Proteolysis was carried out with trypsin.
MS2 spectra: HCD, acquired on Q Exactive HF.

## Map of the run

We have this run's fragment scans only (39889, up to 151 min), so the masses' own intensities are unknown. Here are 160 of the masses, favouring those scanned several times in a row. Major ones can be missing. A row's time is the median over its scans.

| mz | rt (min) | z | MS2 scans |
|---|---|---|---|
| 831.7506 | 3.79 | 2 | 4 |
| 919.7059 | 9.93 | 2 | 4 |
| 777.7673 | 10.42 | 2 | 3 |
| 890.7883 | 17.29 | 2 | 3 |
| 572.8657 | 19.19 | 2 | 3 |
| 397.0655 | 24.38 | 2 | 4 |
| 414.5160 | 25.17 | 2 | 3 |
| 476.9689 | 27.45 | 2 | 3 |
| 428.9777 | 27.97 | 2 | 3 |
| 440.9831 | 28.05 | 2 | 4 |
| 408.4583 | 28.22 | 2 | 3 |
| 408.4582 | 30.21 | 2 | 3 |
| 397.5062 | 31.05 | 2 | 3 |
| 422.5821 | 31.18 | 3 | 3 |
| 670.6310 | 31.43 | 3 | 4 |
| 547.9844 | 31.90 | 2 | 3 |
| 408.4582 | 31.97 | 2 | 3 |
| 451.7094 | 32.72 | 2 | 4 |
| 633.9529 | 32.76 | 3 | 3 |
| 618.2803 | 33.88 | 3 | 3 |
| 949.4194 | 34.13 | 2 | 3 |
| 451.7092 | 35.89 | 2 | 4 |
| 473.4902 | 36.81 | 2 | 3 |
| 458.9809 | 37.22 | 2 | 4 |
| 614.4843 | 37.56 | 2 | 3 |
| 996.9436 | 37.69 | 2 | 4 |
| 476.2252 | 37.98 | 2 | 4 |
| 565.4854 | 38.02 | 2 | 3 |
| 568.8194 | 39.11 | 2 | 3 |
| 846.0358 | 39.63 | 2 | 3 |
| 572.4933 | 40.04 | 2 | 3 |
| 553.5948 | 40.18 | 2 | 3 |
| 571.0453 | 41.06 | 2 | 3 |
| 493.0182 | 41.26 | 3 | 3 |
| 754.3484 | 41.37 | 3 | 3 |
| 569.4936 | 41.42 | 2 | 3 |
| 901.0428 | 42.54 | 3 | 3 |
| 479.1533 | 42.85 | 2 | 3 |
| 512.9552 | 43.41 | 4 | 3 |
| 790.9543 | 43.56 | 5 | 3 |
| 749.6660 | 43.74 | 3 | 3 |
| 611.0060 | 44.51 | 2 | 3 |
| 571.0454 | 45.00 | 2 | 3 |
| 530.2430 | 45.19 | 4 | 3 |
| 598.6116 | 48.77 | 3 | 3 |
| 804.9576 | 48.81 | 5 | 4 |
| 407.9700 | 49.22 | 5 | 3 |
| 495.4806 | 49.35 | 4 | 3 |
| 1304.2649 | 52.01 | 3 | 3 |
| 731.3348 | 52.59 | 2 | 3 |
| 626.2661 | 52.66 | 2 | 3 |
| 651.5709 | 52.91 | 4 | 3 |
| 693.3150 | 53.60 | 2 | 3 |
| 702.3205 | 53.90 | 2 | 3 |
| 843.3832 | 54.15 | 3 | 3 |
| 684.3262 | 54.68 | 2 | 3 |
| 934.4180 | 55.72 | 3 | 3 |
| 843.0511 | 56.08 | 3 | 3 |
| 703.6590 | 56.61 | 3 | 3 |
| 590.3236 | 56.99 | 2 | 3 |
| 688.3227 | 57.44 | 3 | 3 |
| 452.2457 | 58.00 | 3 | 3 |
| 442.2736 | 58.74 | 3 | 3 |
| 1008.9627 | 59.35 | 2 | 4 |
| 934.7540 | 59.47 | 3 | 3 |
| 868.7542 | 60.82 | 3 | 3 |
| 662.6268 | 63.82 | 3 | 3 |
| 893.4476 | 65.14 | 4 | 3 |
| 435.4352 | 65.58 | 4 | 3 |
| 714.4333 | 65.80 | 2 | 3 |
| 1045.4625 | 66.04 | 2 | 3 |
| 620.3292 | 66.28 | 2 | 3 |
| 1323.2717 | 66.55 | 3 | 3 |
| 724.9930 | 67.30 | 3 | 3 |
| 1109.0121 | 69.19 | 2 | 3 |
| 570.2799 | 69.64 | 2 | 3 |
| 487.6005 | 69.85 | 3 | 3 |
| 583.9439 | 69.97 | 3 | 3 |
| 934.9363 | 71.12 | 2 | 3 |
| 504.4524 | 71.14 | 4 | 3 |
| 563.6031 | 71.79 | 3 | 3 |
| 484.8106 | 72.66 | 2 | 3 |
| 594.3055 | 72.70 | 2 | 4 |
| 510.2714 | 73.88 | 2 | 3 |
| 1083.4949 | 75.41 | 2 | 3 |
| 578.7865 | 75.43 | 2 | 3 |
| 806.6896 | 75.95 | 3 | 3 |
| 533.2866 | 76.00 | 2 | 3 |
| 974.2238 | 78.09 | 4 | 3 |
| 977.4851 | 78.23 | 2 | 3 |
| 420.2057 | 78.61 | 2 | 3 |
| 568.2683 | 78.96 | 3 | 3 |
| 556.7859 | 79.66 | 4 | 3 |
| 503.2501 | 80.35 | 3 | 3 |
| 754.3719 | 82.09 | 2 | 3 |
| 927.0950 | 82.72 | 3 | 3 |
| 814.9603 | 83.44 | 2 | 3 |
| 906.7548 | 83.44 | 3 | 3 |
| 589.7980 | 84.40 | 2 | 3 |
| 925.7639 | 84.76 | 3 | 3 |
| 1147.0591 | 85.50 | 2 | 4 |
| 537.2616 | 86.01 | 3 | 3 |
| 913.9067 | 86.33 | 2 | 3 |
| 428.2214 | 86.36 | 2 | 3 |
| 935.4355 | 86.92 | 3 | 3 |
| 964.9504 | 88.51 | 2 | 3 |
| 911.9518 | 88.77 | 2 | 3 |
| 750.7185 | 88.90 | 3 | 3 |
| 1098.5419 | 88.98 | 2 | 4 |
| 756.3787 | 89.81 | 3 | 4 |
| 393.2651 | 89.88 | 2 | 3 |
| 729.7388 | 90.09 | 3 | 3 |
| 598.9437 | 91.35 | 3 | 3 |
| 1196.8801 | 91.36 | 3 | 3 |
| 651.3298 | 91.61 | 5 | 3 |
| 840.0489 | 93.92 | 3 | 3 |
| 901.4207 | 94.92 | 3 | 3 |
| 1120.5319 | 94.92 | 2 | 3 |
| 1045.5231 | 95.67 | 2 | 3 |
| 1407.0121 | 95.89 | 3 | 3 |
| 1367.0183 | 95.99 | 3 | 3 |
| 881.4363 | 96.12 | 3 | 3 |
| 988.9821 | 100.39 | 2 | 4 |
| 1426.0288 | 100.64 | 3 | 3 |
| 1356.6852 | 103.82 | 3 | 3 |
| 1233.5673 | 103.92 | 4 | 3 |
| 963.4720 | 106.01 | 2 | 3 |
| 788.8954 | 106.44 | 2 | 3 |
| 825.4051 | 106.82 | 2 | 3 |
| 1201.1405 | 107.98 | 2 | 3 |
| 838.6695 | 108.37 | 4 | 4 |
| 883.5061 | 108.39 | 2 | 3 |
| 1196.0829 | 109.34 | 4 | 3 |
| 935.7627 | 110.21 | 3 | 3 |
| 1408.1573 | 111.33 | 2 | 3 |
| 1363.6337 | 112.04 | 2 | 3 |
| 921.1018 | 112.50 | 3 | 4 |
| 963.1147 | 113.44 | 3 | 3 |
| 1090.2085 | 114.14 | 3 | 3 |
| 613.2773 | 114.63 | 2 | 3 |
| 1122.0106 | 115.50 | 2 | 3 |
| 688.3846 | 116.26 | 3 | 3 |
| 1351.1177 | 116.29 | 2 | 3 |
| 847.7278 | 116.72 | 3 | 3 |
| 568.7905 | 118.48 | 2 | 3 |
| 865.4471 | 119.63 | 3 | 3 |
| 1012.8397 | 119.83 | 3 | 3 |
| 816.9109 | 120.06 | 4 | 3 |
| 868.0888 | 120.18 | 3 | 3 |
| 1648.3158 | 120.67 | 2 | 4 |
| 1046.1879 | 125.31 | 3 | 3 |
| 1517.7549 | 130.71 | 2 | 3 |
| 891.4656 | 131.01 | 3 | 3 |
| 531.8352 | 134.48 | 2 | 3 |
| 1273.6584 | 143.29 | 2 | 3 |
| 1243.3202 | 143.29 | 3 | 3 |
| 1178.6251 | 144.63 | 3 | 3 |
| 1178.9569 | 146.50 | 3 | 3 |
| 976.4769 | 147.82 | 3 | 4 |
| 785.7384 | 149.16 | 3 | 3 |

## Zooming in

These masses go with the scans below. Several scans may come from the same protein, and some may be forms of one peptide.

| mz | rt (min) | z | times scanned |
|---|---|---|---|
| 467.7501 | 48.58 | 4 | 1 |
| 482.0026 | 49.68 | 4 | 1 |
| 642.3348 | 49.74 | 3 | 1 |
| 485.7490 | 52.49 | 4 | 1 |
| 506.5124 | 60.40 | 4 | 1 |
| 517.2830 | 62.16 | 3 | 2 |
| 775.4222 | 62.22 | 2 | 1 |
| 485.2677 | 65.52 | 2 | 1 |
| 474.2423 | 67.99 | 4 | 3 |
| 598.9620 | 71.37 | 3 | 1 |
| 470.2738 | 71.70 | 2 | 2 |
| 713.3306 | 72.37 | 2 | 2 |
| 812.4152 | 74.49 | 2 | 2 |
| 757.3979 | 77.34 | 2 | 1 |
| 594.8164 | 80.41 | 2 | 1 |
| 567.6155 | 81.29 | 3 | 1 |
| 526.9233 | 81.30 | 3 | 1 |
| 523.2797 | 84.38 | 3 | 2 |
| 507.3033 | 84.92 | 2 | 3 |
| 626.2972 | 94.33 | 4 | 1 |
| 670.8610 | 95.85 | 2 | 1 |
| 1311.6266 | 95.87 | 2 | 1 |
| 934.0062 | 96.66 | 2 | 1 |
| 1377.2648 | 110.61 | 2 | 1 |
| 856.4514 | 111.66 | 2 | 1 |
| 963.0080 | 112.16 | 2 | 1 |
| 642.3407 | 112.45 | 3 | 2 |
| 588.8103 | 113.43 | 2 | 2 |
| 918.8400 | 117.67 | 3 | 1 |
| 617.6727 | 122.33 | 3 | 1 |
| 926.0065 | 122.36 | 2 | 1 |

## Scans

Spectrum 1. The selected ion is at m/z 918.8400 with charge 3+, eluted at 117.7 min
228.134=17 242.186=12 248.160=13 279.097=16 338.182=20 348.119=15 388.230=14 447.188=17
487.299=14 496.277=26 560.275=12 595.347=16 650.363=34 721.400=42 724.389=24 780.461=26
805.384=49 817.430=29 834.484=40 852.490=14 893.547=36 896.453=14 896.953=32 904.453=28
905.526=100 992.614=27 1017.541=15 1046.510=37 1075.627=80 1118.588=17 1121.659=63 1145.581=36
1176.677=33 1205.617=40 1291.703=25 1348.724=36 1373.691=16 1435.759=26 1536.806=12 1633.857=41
Top candidate: GVLKPGVELVEPTSGN(deam)TGIALAYVAAAR
Confidence: very strong, 98%
Peak labels:
905.526: y9
1075.627: y11
1121.659: b11
721.400: y7
1633.857: y17
834.484: y8
1348.724: y14
893.547: b9
650.363: y6
1176.677: y12
817.430: y17^2
992.614: b10
1435.759: y15
780.461: b8
496.277: int PGVEL
1291.703: y13
595.347: int PGVELV
487.299: y5
388.230: y4
242.186: a3
1536.806: y16

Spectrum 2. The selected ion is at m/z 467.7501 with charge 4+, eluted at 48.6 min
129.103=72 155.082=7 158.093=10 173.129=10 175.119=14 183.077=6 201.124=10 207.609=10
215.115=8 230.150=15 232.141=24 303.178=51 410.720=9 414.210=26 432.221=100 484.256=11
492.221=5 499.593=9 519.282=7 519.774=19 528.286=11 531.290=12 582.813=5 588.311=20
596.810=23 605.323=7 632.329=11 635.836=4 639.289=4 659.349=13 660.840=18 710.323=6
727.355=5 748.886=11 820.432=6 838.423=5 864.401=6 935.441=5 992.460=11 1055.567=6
Top candidate: VTKPEAGHFAK(carb)AGVEAGR
Confidence: strong, 90%
Peak labels:
432.221: y4
303.178: y3
414.210: y4-H2O
232.141: y2
596.810: b11-NH3^2
588.311: y6
519.774: b10^2
660.840: b13-NH3^2
230.150: int TK
175.119: y1
659.349: y7
531.290: y5
484.256: b9^2
632.329: b12-NH3^2
173.129: a2
201.124: b2
158.093: y1-NH3
207.609: y4-H2O^2
410.720: b8^2
215.115: y2-NH3
605.323: b11^2
820.432: b8
492.221: int PEAGH
639.289: int PEAGHF

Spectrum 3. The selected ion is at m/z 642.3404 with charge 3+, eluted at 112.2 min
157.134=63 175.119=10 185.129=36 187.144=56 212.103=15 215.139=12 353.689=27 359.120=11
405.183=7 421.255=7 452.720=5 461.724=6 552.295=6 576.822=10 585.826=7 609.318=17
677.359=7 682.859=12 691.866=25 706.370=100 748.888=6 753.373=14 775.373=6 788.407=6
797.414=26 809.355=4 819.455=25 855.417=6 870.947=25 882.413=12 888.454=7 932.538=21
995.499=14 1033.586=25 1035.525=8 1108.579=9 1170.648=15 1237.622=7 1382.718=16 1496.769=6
Top candidate: AIFPNPDHTLLPGMFVR
Confidence: very strong, 99%
Peak labels:
706.370: y6
157.134: a2
185.129: b2
353.689: y6^2
797.414: y14^2
691.866: y12^2
819.455: y7
870.947: y15^2
1033.586: y9
932.538: y8
609.318: y5
1382.718: y12
212.103: int PN
1170.648: y10
682.859: y12-H2O^2
175.119: y1
576.822: y10-H2O^2
585.826: y10^2
677.359: int PDHTLL
421.255: y3
748.888: y13^2
788.407: y14-H2O^2
552.295: y4
1496.769: y13
Probably co-isolated: TLNDELEIIEGMKFDR (3+, m/z 641.66): b2 215.139, y6 753.373, y7 882.413, y8 995.499, y9 1108.579, y10 1237.622

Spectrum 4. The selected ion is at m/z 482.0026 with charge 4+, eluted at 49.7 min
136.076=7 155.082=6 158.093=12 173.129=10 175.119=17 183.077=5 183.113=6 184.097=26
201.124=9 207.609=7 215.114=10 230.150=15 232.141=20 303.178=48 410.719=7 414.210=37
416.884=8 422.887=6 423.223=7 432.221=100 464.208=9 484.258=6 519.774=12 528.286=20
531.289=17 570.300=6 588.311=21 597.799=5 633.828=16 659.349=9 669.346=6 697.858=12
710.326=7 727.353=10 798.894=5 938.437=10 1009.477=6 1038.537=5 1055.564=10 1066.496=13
Compared with scan 2, this peptide measures about 57.01 Da heavier. The peaks in common include scan 2's b10^2, y1, y2, y3, y4, y5, y6 and y7. Moved by the same mass, divided by the ion's charge: scan 2's b11^2 to 633.828.
Top candidate: VTKPEAGHFAK(succ)AGVEAGR
Confidence: strong, 90%
Peak labels:
432.221: y4
303.178: y3
414.210: y4-H2O
588.311: y6
232.141: y2
531.289: y5
175.119: y1
633.828: b11^2
230.150: int TK
519.774: b10^2
158.093: y1-NH3
697.858: b13^2
173.129: a2
215.114: y2-NH3
201.124: b2
659.349: y7
207.609: y4-H2O^2
410.719: b8^2
423.223: b11^3+i
484.258: b9^2
570.300: y6-H2O
183.113: b2-H2O
669.346: b12^2
422.887: b11^3
1038.537: b10
798.894: y15^2

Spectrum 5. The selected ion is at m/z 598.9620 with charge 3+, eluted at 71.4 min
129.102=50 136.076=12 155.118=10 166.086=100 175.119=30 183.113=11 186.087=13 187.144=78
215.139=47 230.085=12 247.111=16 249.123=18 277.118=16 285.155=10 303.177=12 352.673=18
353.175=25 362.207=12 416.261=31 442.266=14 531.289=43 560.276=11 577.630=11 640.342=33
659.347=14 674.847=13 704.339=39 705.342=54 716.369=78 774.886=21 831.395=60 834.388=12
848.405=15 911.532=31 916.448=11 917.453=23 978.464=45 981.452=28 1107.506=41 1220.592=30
Top candidate: VM(ox)AEKLEFN(deam)GQDLQR
Confidence: very strong, 99%
Peak labels:
716.369: y6
831.395: y7
978.464: y8
531.289: y4
1107.506: y9
416.261: y3
1220.592: y10
175.119: y1
774.886: y13^2
247.111: b2
848.405: y14^2
659.347: y5
442.266: int AEKL
674.847: y11^2
303.177: y2
183.113: b2-CH4SO
577.630: precursor-CH4SO^3

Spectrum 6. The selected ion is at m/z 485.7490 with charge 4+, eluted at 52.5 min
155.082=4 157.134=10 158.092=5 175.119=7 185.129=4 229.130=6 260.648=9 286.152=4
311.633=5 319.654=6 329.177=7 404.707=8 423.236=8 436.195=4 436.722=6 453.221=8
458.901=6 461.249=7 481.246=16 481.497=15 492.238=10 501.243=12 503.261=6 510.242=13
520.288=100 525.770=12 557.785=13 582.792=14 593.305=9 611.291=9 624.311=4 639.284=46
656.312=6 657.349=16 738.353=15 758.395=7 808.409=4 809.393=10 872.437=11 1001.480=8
Top candidate: QANRGEVALENTHPFTR
Confidence: very strong, 99%
Peak labels:
520.288: y4
639.284: b6-NH3
657.349: y5
481.246: precursor-H2O^4
481.497: precursor-NH3^4
738.353: b7-NH3
582.792: b11-H2O^2
557.785: y9^2
510.242: b5-NH3
525.770: b10-H2O^2
501.243: y8^2
872.437: y7
157.134: int AL-CO
809.393: b8-NH3
492.238: y8-H2O^2
260.648: y4^2
593.305: y10^2
404.707: b8-H2O^2
1001.480: y8
453.221: b4-NH3
423.236: y3
329.177: y5^2
175.119: y1
758.395: y6
461.249: b9-H2O^2
436.722: y7^2
503.261: y4-NH3
656.312: b6
319.654: b6-H2O^2
158.092: y1-NH3
286.152: a3
185.129: int AL
808.409: b8-H2O

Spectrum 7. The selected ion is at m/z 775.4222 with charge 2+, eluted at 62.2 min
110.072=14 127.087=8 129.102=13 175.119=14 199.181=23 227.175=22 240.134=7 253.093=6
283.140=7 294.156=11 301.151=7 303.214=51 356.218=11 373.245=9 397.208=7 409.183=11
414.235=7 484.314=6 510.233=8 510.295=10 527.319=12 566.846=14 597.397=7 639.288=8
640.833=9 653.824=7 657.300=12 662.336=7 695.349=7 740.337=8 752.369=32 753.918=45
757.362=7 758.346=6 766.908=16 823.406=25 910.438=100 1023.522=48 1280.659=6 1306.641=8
Top candidate: LLEK(carb)ISAGGYGDKR
Confidence: strong, 90%
Peak labels:
910.438: y9
303.214: y2
1023.522: y10
752.369: y7
823.406: y8
199.181: a2
227.175: b2
766.908: precursor-NH3^2
175.119: y1
527.319: b4
356.218: b3
510.295: b4-NH3
1306.641: y12-NH3
662.336: y12^2
695.349: y6
414.235: int LEK(carb)
283.140: int EK(carb)-H2O
653.824: y12-NH3^2
301.151: int EK(carb)

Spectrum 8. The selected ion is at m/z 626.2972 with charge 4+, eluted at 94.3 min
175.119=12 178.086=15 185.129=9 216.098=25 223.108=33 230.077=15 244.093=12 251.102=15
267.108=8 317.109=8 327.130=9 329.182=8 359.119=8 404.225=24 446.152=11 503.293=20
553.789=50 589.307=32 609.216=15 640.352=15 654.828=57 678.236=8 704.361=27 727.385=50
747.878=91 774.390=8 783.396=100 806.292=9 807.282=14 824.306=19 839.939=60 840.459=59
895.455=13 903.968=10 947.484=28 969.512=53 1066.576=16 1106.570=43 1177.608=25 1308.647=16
Top candidate: YSDNESQLASVMAHEISHVTQR
Confidence: very strong, 99%
Peak labels:
783.396: y14^2
747.878: y13^2
839.939: y15^2
654.828: y11^2
969.512: y8
727.385: y6
553.789: y9^2
1106.570: y9
223.108: a2
589.307: y10^2
947.484: y17^2
704.361: y12^2
1177.608: y10
216.098: int SQ
404.225: y3
503.293: y4
824.306: b7
1308.647: y11
251.102: b2
609.216: b5
640.352: y5
230.077: int DN
807.282: b7-NH3
895.455: y16-NH3^2
175.119: y1
244.093: int NE
446.152: int SDNE
903.968: y16^2
185.129: int LA
806.292: b7-H2O
317.109: int SDN
774.390: y14-H2O^2
359.119: int DNE
329.182: int SQL
678.236: b6-H2O
267.108: int HE

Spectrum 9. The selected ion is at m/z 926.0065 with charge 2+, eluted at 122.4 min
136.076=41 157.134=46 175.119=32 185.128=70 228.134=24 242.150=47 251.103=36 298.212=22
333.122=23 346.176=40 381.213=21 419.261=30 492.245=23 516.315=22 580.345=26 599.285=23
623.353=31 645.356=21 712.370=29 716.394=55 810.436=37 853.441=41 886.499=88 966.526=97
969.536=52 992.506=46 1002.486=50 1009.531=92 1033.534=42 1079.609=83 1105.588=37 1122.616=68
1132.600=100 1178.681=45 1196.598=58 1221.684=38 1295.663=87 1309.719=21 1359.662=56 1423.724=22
Top candidate: ALLNSMVIGVTEGFTK(carb)K
Confidence: moderate, 75%
Not ruled out: ALLNSMVIGVTEGFTKK(carb) - very weak, 15%
Localization is not certain.
Peak labels, assuming the first:
1009.531: y9
185.128: b2
1122.616: y10
992.506: y9-NH3
157.134: a2
853.441: y7
1221.684: y11
1105.588: y10-NH3
623.353: y5
419.261: y3
712.370: b7-NH3
333.122: int NSM
298.212: b3

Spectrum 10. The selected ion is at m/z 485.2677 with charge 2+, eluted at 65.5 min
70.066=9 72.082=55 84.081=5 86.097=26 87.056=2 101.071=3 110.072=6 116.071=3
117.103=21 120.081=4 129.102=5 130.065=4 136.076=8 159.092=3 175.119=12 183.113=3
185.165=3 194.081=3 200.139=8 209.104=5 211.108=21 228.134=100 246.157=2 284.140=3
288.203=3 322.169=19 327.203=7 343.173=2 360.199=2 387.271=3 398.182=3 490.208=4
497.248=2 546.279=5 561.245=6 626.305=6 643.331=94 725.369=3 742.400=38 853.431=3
Top candidate: VQVPWNAR
Confidence: very strong, 99%
Peak labels:
228.134: b2
643.331: y5
72.082: immonium V
742.400: y6
211.108: b2-NH3
322.169: y5^2
175.119: y1
70.066: immonium P
200.139: a2
327.203: b3
626.305: y5-NH3
546.279: y4
398.182: int PWN
853.431: y7-NH3
159.092: immonium W
284.140: int PW
725.369: y6-NH3
101.071: immonium Q
360.199: y3
343.173: y3-NH3
497.248: int VPWN
246.157: y2
87.056: immonium N

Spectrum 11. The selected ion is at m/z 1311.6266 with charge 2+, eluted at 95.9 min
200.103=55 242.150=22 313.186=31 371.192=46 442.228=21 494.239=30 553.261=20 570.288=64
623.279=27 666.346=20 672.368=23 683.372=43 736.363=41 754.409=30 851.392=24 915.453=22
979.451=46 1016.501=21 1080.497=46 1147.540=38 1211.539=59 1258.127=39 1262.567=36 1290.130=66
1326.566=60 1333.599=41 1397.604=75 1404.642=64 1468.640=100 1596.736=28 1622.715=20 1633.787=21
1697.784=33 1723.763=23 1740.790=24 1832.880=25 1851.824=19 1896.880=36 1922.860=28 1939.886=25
Top candidate: AQLQEIAQTK(carb)AADMTGADIEAM(ox)TR
Confidence: strong, 90%
Peak labels:
1468.640: y14
1397.604: y13
570.288: b5
1404.642: y14-CH4SO
1326.566: y12
1211.539: y11
200.103: b2
371.192: int LQE
1080.497: y10
979.451: y9
683.372: b6
1333.599: y13-CH4SO
736.363: y6
1147.540: y11-CH4SO
1262.567: y12-CH4SO
313.186: b3
494.239: y4
754.409: b7
1922.860: y18-NH3
623.279: y5
1939.886: y18
851.392: y7
1740.790: y16
672.368: y6-CH4SO
1723.763: y16-NH3
242.150: int QL
915.453: y9-CH4SO
1016.501: y10-CH4SO
442.228: int QEIA
1622.715: y15-NH3
553.261: b5-NH3
666.346: b6-NH3
1851.824: y17-NH3

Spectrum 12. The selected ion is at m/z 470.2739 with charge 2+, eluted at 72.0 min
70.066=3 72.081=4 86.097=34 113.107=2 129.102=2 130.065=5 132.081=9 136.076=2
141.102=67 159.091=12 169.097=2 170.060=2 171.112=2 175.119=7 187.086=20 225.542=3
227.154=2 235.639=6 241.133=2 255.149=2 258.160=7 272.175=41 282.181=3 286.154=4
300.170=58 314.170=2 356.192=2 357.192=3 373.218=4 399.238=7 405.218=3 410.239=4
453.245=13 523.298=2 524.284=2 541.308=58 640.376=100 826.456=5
Top candidate: LWVAPPTR
Confidence: very strong, 99%
Peak labels:
640.376: y6
141.102: int AP-CO
541.308: y5
300.170: b2
272.175: a2
86.097: immonium L/I
453.245: y4-NH3
159.091: immonium W
399.238: b3
175.119: y1
258.160: int WV-CO
235.639: y4^2
826.456: y7
72.081: immonium V
286.154: int WV
373.218: y3
70.066: immonium P
405.218: y7-NH3^2
357.192: int WVA
524.284: y5-NH3
523.298: y5-H2O
171.112: int VA
356.192: y3-NH3
169.097: int AP

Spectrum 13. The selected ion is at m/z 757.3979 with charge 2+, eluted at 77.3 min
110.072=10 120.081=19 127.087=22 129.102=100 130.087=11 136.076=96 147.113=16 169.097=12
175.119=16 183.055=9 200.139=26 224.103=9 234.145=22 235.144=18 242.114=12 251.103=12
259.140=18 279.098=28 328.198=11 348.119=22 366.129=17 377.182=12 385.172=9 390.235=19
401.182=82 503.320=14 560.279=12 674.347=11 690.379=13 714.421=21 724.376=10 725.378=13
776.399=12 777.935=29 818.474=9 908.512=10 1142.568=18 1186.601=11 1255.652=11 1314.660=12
Top candidate: AKQDYYEILGVSK
Confidence: very strong, 99%
Peak labels:
129.102: y1-H2O
136.076: immonium Y
200.139: b2
234.145: y2
390.235: y4
147.113: y1
503.320: y5
1314.660: y11
1186.601: y10
328.198: b3
130.087: y1-NH3
908.512: y8

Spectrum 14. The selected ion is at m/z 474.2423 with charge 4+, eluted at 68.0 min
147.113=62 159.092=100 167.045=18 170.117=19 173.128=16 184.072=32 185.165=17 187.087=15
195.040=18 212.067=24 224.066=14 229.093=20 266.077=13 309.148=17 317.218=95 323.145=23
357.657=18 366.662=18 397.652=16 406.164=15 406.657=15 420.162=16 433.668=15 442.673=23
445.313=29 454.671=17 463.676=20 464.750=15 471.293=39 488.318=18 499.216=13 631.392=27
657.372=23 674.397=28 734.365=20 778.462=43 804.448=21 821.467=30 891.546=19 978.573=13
Top candidate: no confident match

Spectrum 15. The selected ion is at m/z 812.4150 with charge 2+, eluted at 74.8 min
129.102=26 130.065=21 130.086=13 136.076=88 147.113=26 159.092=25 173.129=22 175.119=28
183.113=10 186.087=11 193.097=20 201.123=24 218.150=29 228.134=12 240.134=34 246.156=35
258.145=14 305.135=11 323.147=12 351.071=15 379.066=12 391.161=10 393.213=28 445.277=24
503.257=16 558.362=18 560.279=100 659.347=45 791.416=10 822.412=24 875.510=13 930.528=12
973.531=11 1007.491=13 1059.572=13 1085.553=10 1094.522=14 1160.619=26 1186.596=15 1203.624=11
Top candidate: LSGYTEDEK(carb)LNIAK
Confidence: strong, 85%
Peak labels:
136.076: immonium Y
240.134: b3-H2O
218.150: y2
147.113: y1
129.102: y1-H2O
201.123: b2
445.277: y4
173.129: a2
558.362: y5
1186.596: y10-NH3
258.145: b3
130.086: y1-NH3
973.531: y8
1203.624: y10
183.113: b2-H2O
1085.553: y9-NH3

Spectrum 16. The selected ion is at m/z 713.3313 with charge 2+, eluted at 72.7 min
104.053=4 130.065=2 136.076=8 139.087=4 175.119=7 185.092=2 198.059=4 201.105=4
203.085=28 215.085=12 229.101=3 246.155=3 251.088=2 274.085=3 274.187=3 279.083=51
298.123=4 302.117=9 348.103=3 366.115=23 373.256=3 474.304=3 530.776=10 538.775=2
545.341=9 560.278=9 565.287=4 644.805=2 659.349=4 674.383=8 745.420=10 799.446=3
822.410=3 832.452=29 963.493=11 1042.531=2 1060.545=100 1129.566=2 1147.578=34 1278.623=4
Top candidate: M(ox)MSPMSAEATVVR
Confidence: strong, 85%
Not ruled out: MM(ox)SPMSAEATVVR - very weak, 10%
Localization is not certain.
Peak labels, assuming the first:
1060.545: y10
279.083: b2
1147.578: y11
832.452: y8
366.115: b3
215.085: b2-CH4SO
963.493: y9
745.420: y7
530.776: y10^2
302.117: b3-CH4SO
545.341: y5
674.383: y6
175.119: y1
201.105: int PM-CO
1278.623: y12
565.287: y11-H2O^2
104.053: immonium M
348.103: b3-H2O
229.101: int PM
274.187: y2
474.304: y4
373.256: y3
185.092: int SP
1129.566: y11-H2O
1042.531: y10-H2O
251.088: a2

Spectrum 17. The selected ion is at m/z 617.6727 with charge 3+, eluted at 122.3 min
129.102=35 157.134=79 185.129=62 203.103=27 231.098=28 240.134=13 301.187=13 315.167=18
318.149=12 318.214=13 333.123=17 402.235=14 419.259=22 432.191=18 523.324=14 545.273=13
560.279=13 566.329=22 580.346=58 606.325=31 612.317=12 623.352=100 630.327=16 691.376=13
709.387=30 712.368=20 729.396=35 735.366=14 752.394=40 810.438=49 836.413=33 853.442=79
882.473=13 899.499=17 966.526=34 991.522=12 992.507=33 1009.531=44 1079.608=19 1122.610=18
Top candidate: ALLNSMVIGVTEGFTK(carb)K
Confidence: strong, 90%
Peak labels:
623.352: y5
853.442: y7
157.134: a2
185.129: b2
1009.531: y9
752.394: y6
729.396: b7
129.102: y1-H2O
992.507: y9-NH3
836.413: y7-NH3
606.325: y5-NH3
231.098: int TE
203.103: int TE-CO
419.259: y3
566.329: y4
712.368: b7-NH3
315.167: int LNS
1122.610: y10
432.191: int NSMV
333.123: int NSM
899.499: b9
630.327: b6
402.235: y3-NH3
735.366: y6-NH3
882.473: b9-NH3
301.187: y2-NH3
318.214: y2
991.522: y9-H2O
318.149: int SMV
612.317: b6-H2O

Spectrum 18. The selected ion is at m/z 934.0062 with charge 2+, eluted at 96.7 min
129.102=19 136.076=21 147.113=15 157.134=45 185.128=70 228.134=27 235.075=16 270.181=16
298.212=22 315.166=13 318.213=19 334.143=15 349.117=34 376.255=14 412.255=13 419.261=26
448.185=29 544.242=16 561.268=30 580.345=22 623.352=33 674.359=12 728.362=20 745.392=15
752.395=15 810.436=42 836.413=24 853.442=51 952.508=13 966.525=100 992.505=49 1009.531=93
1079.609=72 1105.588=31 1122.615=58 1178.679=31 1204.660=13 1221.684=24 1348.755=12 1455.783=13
Relative to scan 17, this peptide measures about 16.00 Da heavier. Shared peaks include scan 17's b2, y2, y3, y5, y6, y7, y9 and y10. Shifted by that mass: scan 17's b7 to 745.392.
Top candidate: ALLNSM(ox)VIGVTEGFTK(carb)K
Confidence: strong, 90%
Peak labels:
1009.531: y9
185.128: b2
1122.615: y10
853.442: y7
992.505: y9-NH3
157.134: a2
349.117: int NSM(ox)
623.352: y5
1105.588: y10-NH3
448.185: int NSM(ox)V
228.134: int LN
419.261: y3
1221.684: y11
836.413: y7-NH3
298.212: b3
728.362: b7-NH3
129.102: y1-H2O
318.213: y2
235.075: int SM(ox)
270.181: int VIG
745.392: b7
752.395: y6
334.143: int SM(ox)V
147.113: y1
952.508: y8
1204.660: y11-NH3
412.255: b4
315.166: int LNS

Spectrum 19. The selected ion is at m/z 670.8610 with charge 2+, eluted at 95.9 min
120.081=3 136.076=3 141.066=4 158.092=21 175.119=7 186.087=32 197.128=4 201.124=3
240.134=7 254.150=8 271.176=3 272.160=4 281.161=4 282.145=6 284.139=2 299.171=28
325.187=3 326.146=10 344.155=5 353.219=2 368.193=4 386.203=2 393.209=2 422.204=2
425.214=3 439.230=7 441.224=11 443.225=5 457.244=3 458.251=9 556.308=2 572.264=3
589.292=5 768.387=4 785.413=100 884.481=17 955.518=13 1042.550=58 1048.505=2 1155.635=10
Top candidate: NAISAVPVMPWR
Confidence: very strong, 99%
Peak labels:
785.413: y6
1042.550: y9
186.087: b2
299.171: b3
158.092: a2
884.481: y7
955.518: y8
441.224: y3-NH3
1155.635: y10
458.251: y3
254.150: int AIS-H2O
439.230: b5-H2O
175.119: y1
282.145: b3-NH3
589.292: y4
768.387: y6-NH3
197.128: int VP
281.161: b3-H2O
368.193: b4-H2O
272.160: int AIS
201.124: int IS
457.244: b5
271.176: a3
572.264: y4-NH3
386.203: b4
393.209: y6^2
284.139: int PW
556.308: b6

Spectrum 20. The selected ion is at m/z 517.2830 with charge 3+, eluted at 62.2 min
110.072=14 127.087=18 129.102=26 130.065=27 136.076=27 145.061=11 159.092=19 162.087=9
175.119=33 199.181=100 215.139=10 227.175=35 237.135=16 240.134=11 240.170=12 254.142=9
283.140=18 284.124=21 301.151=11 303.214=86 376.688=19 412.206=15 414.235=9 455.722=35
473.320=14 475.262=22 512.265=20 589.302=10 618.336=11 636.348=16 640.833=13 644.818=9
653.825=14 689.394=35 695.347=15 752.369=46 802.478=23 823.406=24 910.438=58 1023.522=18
The same neutral mass as scan 7, in a different charge state and at about the same time. Shared peaks include that scan's b2, y1, y2, y6, y7, y8, y9 and y10.
Top candidate: LLEK(carb)ISAGGYGDKR
Confidence: moderate, 75%
Not ruled out: (carb)-LLEKISAGGYGDKR - very weak, 15%
Localization is not certain.
Peak labels, assuming the first:
199.181: a2
303.214: y2
910.438: y9
752.369: y7
227.175: b2
455.722: y9^2
175.119: y1
136.076: immonium Y
823.406: y8
475.262: y4
512.265: y10^2
376.688: y7^2
1023.522: y10
283.140: int EK(carb)-H2O
412.206: y8^2
695.347: y6
653.825: y12-NH3^2
301.151: int EK(carb)
589.302: y11-NH3^2
414.235: int LEK(carb)

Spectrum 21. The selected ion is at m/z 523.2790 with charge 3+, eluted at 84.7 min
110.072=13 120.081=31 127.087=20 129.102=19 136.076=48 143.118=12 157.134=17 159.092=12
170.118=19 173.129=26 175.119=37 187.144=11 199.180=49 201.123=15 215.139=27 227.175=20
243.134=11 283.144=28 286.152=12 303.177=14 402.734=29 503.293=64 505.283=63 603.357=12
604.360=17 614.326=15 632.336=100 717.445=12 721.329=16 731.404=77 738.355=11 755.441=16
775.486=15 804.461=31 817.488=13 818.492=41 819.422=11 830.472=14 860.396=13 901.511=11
Top candidate: YFQGK(carb)AVVESIQR
Confidence: moderate, 65%
Not ruled out: (carb)-YFQGKAVVESIQR - very weak, 25%
Localization is not certain.
Peak labels, assuming the first:
632.336: y5
731.404: y6
503.293: y4
136.076: immonium Y
175.119: y1
120.081: immonium F
283.144: a2
173.129: int SI-CO
721.329: b6-NH3
201.123: int SI
614.326: y5-H2O
830.472: y7
303.177: y2
286.152: y2-NH3
901.511: y8
738.355: b6
819.422: b7-H2O

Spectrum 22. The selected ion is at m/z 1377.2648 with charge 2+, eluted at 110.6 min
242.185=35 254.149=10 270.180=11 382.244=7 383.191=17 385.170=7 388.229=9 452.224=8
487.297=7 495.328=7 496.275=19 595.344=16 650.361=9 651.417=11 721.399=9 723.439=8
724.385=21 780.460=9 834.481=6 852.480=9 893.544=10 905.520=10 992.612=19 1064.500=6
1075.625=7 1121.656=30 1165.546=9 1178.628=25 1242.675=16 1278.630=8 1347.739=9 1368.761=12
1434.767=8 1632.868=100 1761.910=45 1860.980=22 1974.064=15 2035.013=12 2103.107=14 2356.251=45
Relative to scan 1, the neutral mass is about 0.98 Da lighter. The peaks in common include that scan's b11, y4, y5, y6, y7, y8, y9 and y11. Shifted by that mass: scan 1's y14 to 1347.739, y15 to 1434.767, y17 to 1632.868.
Top candidate: GVLKPGVELVEPTSGNTGIALAYVAAAR
Confidence: very strong, 99%
Peak labels:
1632.868: y17
2356.251: y24
1761.910: y18
242.185: a3
1121.656: b11
1178.628: y24^2
1860.980: y19
496.275: int PGVEL
992.612: b10
383.191: int PGVE
595.344: int PGVELV
1242.675: y25^2
1974.064: y20
2103.107: y21
270.180: b3
651.417: b7
905.520: y9
893.544: b9
254.149: int PGV
388.229: y4
780.460: b8
1347.739: y14
721.399: y7
650.361: y6
1434.767: y15
495.328: b5
382.244: int KPGV
1075.625: y11
487.297: y5
834.481: y8

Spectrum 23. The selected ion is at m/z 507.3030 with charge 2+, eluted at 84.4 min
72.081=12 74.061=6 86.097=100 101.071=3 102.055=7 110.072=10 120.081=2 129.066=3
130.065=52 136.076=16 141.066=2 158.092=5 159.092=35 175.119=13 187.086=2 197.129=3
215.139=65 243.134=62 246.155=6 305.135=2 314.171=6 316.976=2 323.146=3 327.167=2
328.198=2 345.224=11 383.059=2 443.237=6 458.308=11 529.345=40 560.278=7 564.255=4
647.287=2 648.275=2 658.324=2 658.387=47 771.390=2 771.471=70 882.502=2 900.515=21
Top candidate: IEIEAIAVR
Confidence: moderate, 70%
Not ruled out: LEIEAIAVR - very weak, 30%
I/L variants: identical fragment masses.
Peak labels, assuming the first:
86.097: immonium L/I
771.471: y7
215.139: a2
243.134: b2
658.387: y6
529.345: y5
900.515: y8
175.119: y1
72.081: immonium V
458.308: y4
345.224: y3
102.055: immonium E
314.171: int IEA
158.092: y1-NH3
882.502: y8-H2O
328.198: y3-NH3

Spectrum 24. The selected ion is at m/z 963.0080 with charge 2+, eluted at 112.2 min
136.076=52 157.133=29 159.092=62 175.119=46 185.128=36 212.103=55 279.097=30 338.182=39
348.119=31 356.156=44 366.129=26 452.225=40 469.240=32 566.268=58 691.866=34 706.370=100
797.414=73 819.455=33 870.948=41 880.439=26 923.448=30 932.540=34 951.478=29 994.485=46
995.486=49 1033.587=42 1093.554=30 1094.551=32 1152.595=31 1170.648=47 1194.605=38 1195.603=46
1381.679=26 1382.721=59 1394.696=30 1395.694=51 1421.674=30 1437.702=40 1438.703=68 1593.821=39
The same neutral mass as scan 3, in a different charge state and at about the same time. Recurring here: scan 3's y7, y8, y9, y10, y12, y12^2, y14^2 and y15^2.
Top candidate: AIFPNPDHTLLPGMFVR
Confidence: very strong, 99%
Peak labels:
706.370: y6
797.414: y14^2
1382.721: y12
1170.648: y10
175.119: y1
1033.587: y9
870.948: y15^2
1593.821: y14
185.128: b2
932.540: y8
691.866: y12^2
819.455: y7
157.133: a2

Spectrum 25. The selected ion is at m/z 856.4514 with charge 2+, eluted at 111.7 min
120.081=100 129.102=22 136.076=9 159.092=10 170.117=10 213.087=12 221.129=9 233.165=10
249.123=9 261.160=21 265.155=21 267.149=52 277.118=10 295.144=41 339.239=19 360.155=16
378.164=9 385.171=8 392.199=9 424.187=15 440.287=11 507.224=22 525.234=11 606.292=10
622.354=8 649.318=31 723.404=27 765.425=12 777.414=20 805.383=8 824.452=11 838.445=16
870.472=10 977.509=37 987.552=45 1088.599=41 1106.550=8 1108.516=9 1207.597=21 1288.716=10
Top candidate: FFETVTPIKPDATFV
Confidence: very strong, 99%
Peak labels:
120.081: immonium F
267.149: a2
987.552: y9
295.144: b2
1088.599: y10
649.318: y6
507.224: b4-H2O
265.155: y2
777.414: y7
339.239: int PIK
360.155: int FET-H2O
424.187: b3
213.087: int PD
525.234: b4
440.287: int TPIK
606.292: b5-H2O
1288.716: y12
277.118: int FE
249.123: int TF
221.129: int TF-CO
378.164: int FET
385.171: int PDAT
622.354: int PIKPDA

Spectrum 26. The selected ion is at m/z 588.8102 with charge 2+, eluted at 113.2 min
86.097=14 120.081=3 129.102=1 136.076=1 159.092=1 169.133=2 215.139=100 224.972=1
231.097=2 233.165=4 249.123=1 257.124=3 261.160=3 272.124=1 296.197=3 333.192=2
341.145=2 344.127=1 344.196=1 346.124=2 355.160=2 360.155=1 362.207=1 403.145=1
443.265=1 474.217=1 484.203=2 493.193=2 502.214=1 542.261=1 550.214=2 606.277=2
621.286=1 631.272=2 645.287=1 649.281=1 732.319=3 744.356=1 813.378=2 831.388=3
Top candidate: IFTEDGVSIPV
Confidence: weak, 60%
Peak labels:
215.139: y2
86.097: immonium L/I
233.165: a2
120.081: immonium F
831.388: b8-H2O
261.160: b2
493.193: int FTED
346.124: int TED
606.277: b5
231.097: int TE
403.145: int TEDG
362.207: b3
249.123: int FT
272.124: int DGV
744.356: b7-H2O
645.287: b6-H2O
344.196: b3-H2O

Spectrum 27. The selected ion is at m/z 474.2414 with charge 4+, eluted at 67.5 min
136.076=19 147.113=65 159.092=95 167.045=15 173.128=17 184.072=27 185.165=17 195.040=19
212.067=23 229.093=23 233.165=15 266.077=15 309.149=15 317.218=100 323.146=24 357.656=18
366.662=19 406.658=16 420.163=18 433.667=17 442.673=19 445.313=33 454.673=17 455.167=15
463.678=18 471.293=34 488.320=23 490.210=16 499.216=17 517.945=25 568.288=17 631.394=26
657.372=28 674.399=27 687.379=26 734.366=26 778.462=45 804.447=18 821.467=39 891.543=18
Top candidate: none found

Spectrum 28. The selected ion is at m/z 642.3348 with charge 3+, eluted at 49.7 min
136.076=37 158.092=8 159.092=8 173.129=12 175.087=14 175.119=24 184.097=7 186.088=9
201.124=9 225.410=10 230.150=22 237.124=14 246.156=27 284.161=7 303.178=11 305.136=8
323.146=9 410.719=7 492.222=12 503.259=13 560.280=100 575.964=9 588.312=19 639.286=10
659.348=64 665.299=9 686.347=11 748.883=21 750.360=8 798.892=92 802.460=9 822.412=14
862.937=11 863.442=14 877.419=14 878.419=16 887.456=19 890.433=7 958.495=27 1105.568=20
The same neutral mass as scan 4, in a different charge state and at about the same time. The peaks in common include that scan's b2, b8^2, y1, y3, y6, y7 and y15^2.
Top candidate: VTKPEAGHFAK(succ)AGVEAGR
Confidence: strong, 90%
Peak labels:
798.892: y15^2
659.348: y7
958.495: y9
175.119: y1
230.150: int TK
1105.568: y10
887.456: y8
588.312: y6
863.442: y16^2+i
492.222: int PEAGH
173.129: a2
862.937: y16^2
303.178: y3
639.286: int PEAGHF
201.124: b2
750.360: y14^2
158.092: y1-NH3
410.719: b8^2

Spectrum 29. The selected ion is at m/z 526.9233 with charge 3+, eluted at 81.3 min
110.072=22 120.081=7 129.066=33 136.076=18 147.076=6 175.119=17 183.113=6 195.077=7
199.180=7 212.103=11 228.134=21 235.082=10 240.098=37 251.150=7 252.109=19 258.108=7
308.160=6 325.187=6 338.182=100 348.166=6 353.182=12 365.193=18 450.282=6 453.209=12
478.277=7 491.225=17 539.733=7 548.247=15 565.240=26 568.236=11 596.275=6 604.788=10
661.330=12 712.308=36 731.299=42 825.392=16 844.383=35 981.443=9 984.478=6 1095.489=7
Top candidate: EQLLNHLYDDYR
Confidence: very strong, 99%
Peak labels:
338.182: y2
731.299: y5
240.098: b2-H2O
844.383: y6
110.072: immonium H
252.109: int NH
136.076: immonium Y
365.193: int LNH
491.225: y7^2
175.119: y1
548.247: y8^2
453.209: y3
661.330: y10^2
353.182: b3-H2O
568.236: y4
604.788: y9^2
981.443: y7
478.277: int LLNH
251.150: int HL
1095.489: y8
539.733: y8-NH3^2
258.108: b2
596.275: y9-NH3^2
Probably co-isolated: AGVLFGMSDR (2+, m/z 526.76): b2 129.066, b3 228.134, y5 565.240, y6 712.308, y7 825.392

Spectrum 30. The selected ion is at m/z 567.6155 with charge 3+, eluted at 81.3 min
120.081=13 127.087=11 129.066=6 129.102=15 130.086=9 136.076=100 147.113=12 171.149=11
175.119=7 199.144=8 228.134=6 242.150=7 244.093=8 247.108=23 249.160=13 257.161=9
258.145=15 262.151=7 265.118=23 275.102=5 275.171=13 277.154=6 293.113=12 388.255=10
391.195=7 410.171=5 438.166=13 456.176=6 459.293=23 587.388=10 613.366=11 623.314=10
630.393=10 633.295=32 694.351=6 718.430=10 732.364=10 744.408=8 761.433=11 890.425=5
Top candidate: EYYLNEQMK(carb)AIQK
Confidence: strong, 90%
Peak labels:
136.076: immonium Y
265.118: a2
459.293: y4
258.145: y2-NH3
129.102: y1-H2O
249.160: int YL-CO
438.166: b3-H2O
275.171: y2
147.113: y1
293.113: b2
613.366: y5-NH3
761.433: y6
388.255: y3
630.393: y5
257.161: y2-H2O
130.086: y1-NH3
244.093: int NE
744.408: y6-NH3
391.195: int YLN
242.150: int IQ
277.154: int YL
456.176: b3
228.134: int LN
275.102: b2-H2O

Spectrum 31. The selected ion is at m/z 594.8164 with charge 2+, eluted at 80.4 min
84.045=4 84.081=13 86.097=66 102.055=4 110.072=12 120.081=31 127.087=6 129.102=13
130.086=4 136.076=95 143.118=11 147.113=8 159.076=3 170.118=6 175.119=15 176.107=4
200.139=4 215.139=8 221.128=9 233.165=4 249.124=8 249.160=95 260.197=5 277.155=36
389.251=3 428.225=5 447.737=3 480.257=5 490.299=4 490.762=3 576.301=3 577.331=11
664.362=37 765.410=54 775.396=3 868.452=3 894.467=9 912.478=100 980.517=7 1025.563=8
Top candidate: YLFTSSTLTR
Confidence: very strong, 99%
Peak labels:
912.478: y8
249.160: a2
136.076: immonium Y
86.097: immonium L/I
765.410: y7
664.362: y6
277.155: b2
120.081: immonium F
175.119: y1
577.331: y5
221.128: int FT-CO
894.467: y8-H2O
215.139: int TL
1025.563: y9
249.124: int FT
490.299: y4
389.251: y3
447.737: y8-H2O^2

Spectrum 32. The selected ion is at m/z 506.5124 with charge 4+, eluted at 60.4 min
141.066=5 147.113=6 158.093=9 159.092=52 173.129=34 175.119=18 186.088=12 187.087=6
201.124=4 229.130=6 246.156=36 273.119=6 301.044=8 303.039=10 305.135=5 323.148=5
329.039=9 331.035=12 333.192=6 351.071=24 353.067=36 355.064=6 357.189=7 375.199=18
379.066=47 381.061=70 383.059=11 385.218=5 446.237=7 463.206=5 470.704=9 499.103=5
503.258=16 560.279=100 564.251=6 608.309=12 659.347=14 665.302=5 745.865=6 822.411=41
Top candidate: unidentified

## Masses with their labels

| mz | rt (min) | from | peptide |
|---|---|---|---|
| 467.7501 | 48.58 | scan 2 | VTKPEAGHFAK(carb)AGVEAGR |
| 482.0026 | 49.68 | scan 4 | VTKPEAGHFAK(succ)AGVEAGR |
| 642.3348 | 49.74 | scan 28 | VTKPEAGHFAK(succ)AGVEAGR |
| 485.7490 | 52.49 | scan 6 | QANRGEVALENTHPFTR |
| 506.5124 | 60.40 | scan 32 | unlabelled |
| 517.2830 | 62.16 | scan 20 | LLEK(carb)ISAGGYGDKR (site uncertain) |
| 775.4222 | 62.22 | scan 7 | LLEK(carb)ISAGGYGDKR |
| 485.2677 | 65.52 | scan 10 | VQVPWNAR |
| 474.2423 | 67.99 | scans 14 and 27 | unlabelled |
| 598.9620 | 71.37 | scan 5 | VM(ox)AEKLEFN(deam)GQDLQR |
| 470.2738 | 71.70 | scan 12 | LWVAPPTR |
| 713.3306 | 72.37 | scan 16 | M(ox)MSPMSAEATVVR (site uncertain) |
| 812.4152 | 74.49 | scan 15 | LSGYTEDEK(carb)LNIAK |
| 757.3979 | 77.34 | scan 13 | AKQDYYEILGVSK |
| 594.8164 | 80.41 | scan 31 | YLFTSSTLTR |
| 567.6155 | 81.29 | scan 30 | EYYLNEQMK(carb)AIQK |
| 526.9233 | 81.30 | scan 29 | EQLLNHLYDDYR |
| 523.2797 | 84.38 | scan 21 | YFQGK(carb)AVVESIQR (site uncertain) |
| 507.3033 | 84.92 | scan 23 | IEIEAIAVR (I or L uncertain) |
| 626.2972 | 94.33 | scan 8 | YSDNESQLASVMAHEISHVTQR |
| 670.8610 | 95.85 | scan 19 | NAISAVPVMPWR |
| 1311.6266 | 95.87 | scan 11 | AQLQEIAQTK(carb)AADMTGADIEAM(ox)TR |
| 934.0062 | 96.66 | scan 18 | ALLNSM(ox)VIGVTEGFTK(carb)K |
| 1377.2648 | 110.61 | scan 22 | GVLKPGVELVEPTSGNTGIALAYVAAAR |
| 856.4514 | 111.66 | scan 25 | FFETVTPIKPDATFV |
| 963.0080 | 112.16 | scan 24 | AIFPNPDHTLLPGMFVR |
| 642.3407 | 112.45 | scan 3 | AIFPNPDHTLLPGMFVR |
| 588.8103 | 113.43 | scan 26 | IFTEDGVSIPV (uncertain) |
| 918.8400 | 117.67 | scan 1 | GVLKPGVELVEPTSGN(deam)TGIALAYVAAAR |
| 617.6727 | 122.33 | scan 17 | ALLNSMVIGVTEGFTK(carb)K |
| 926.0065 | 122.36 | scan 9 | ALLNSMVIGVTEGFTK(carb)K (site uncertain) |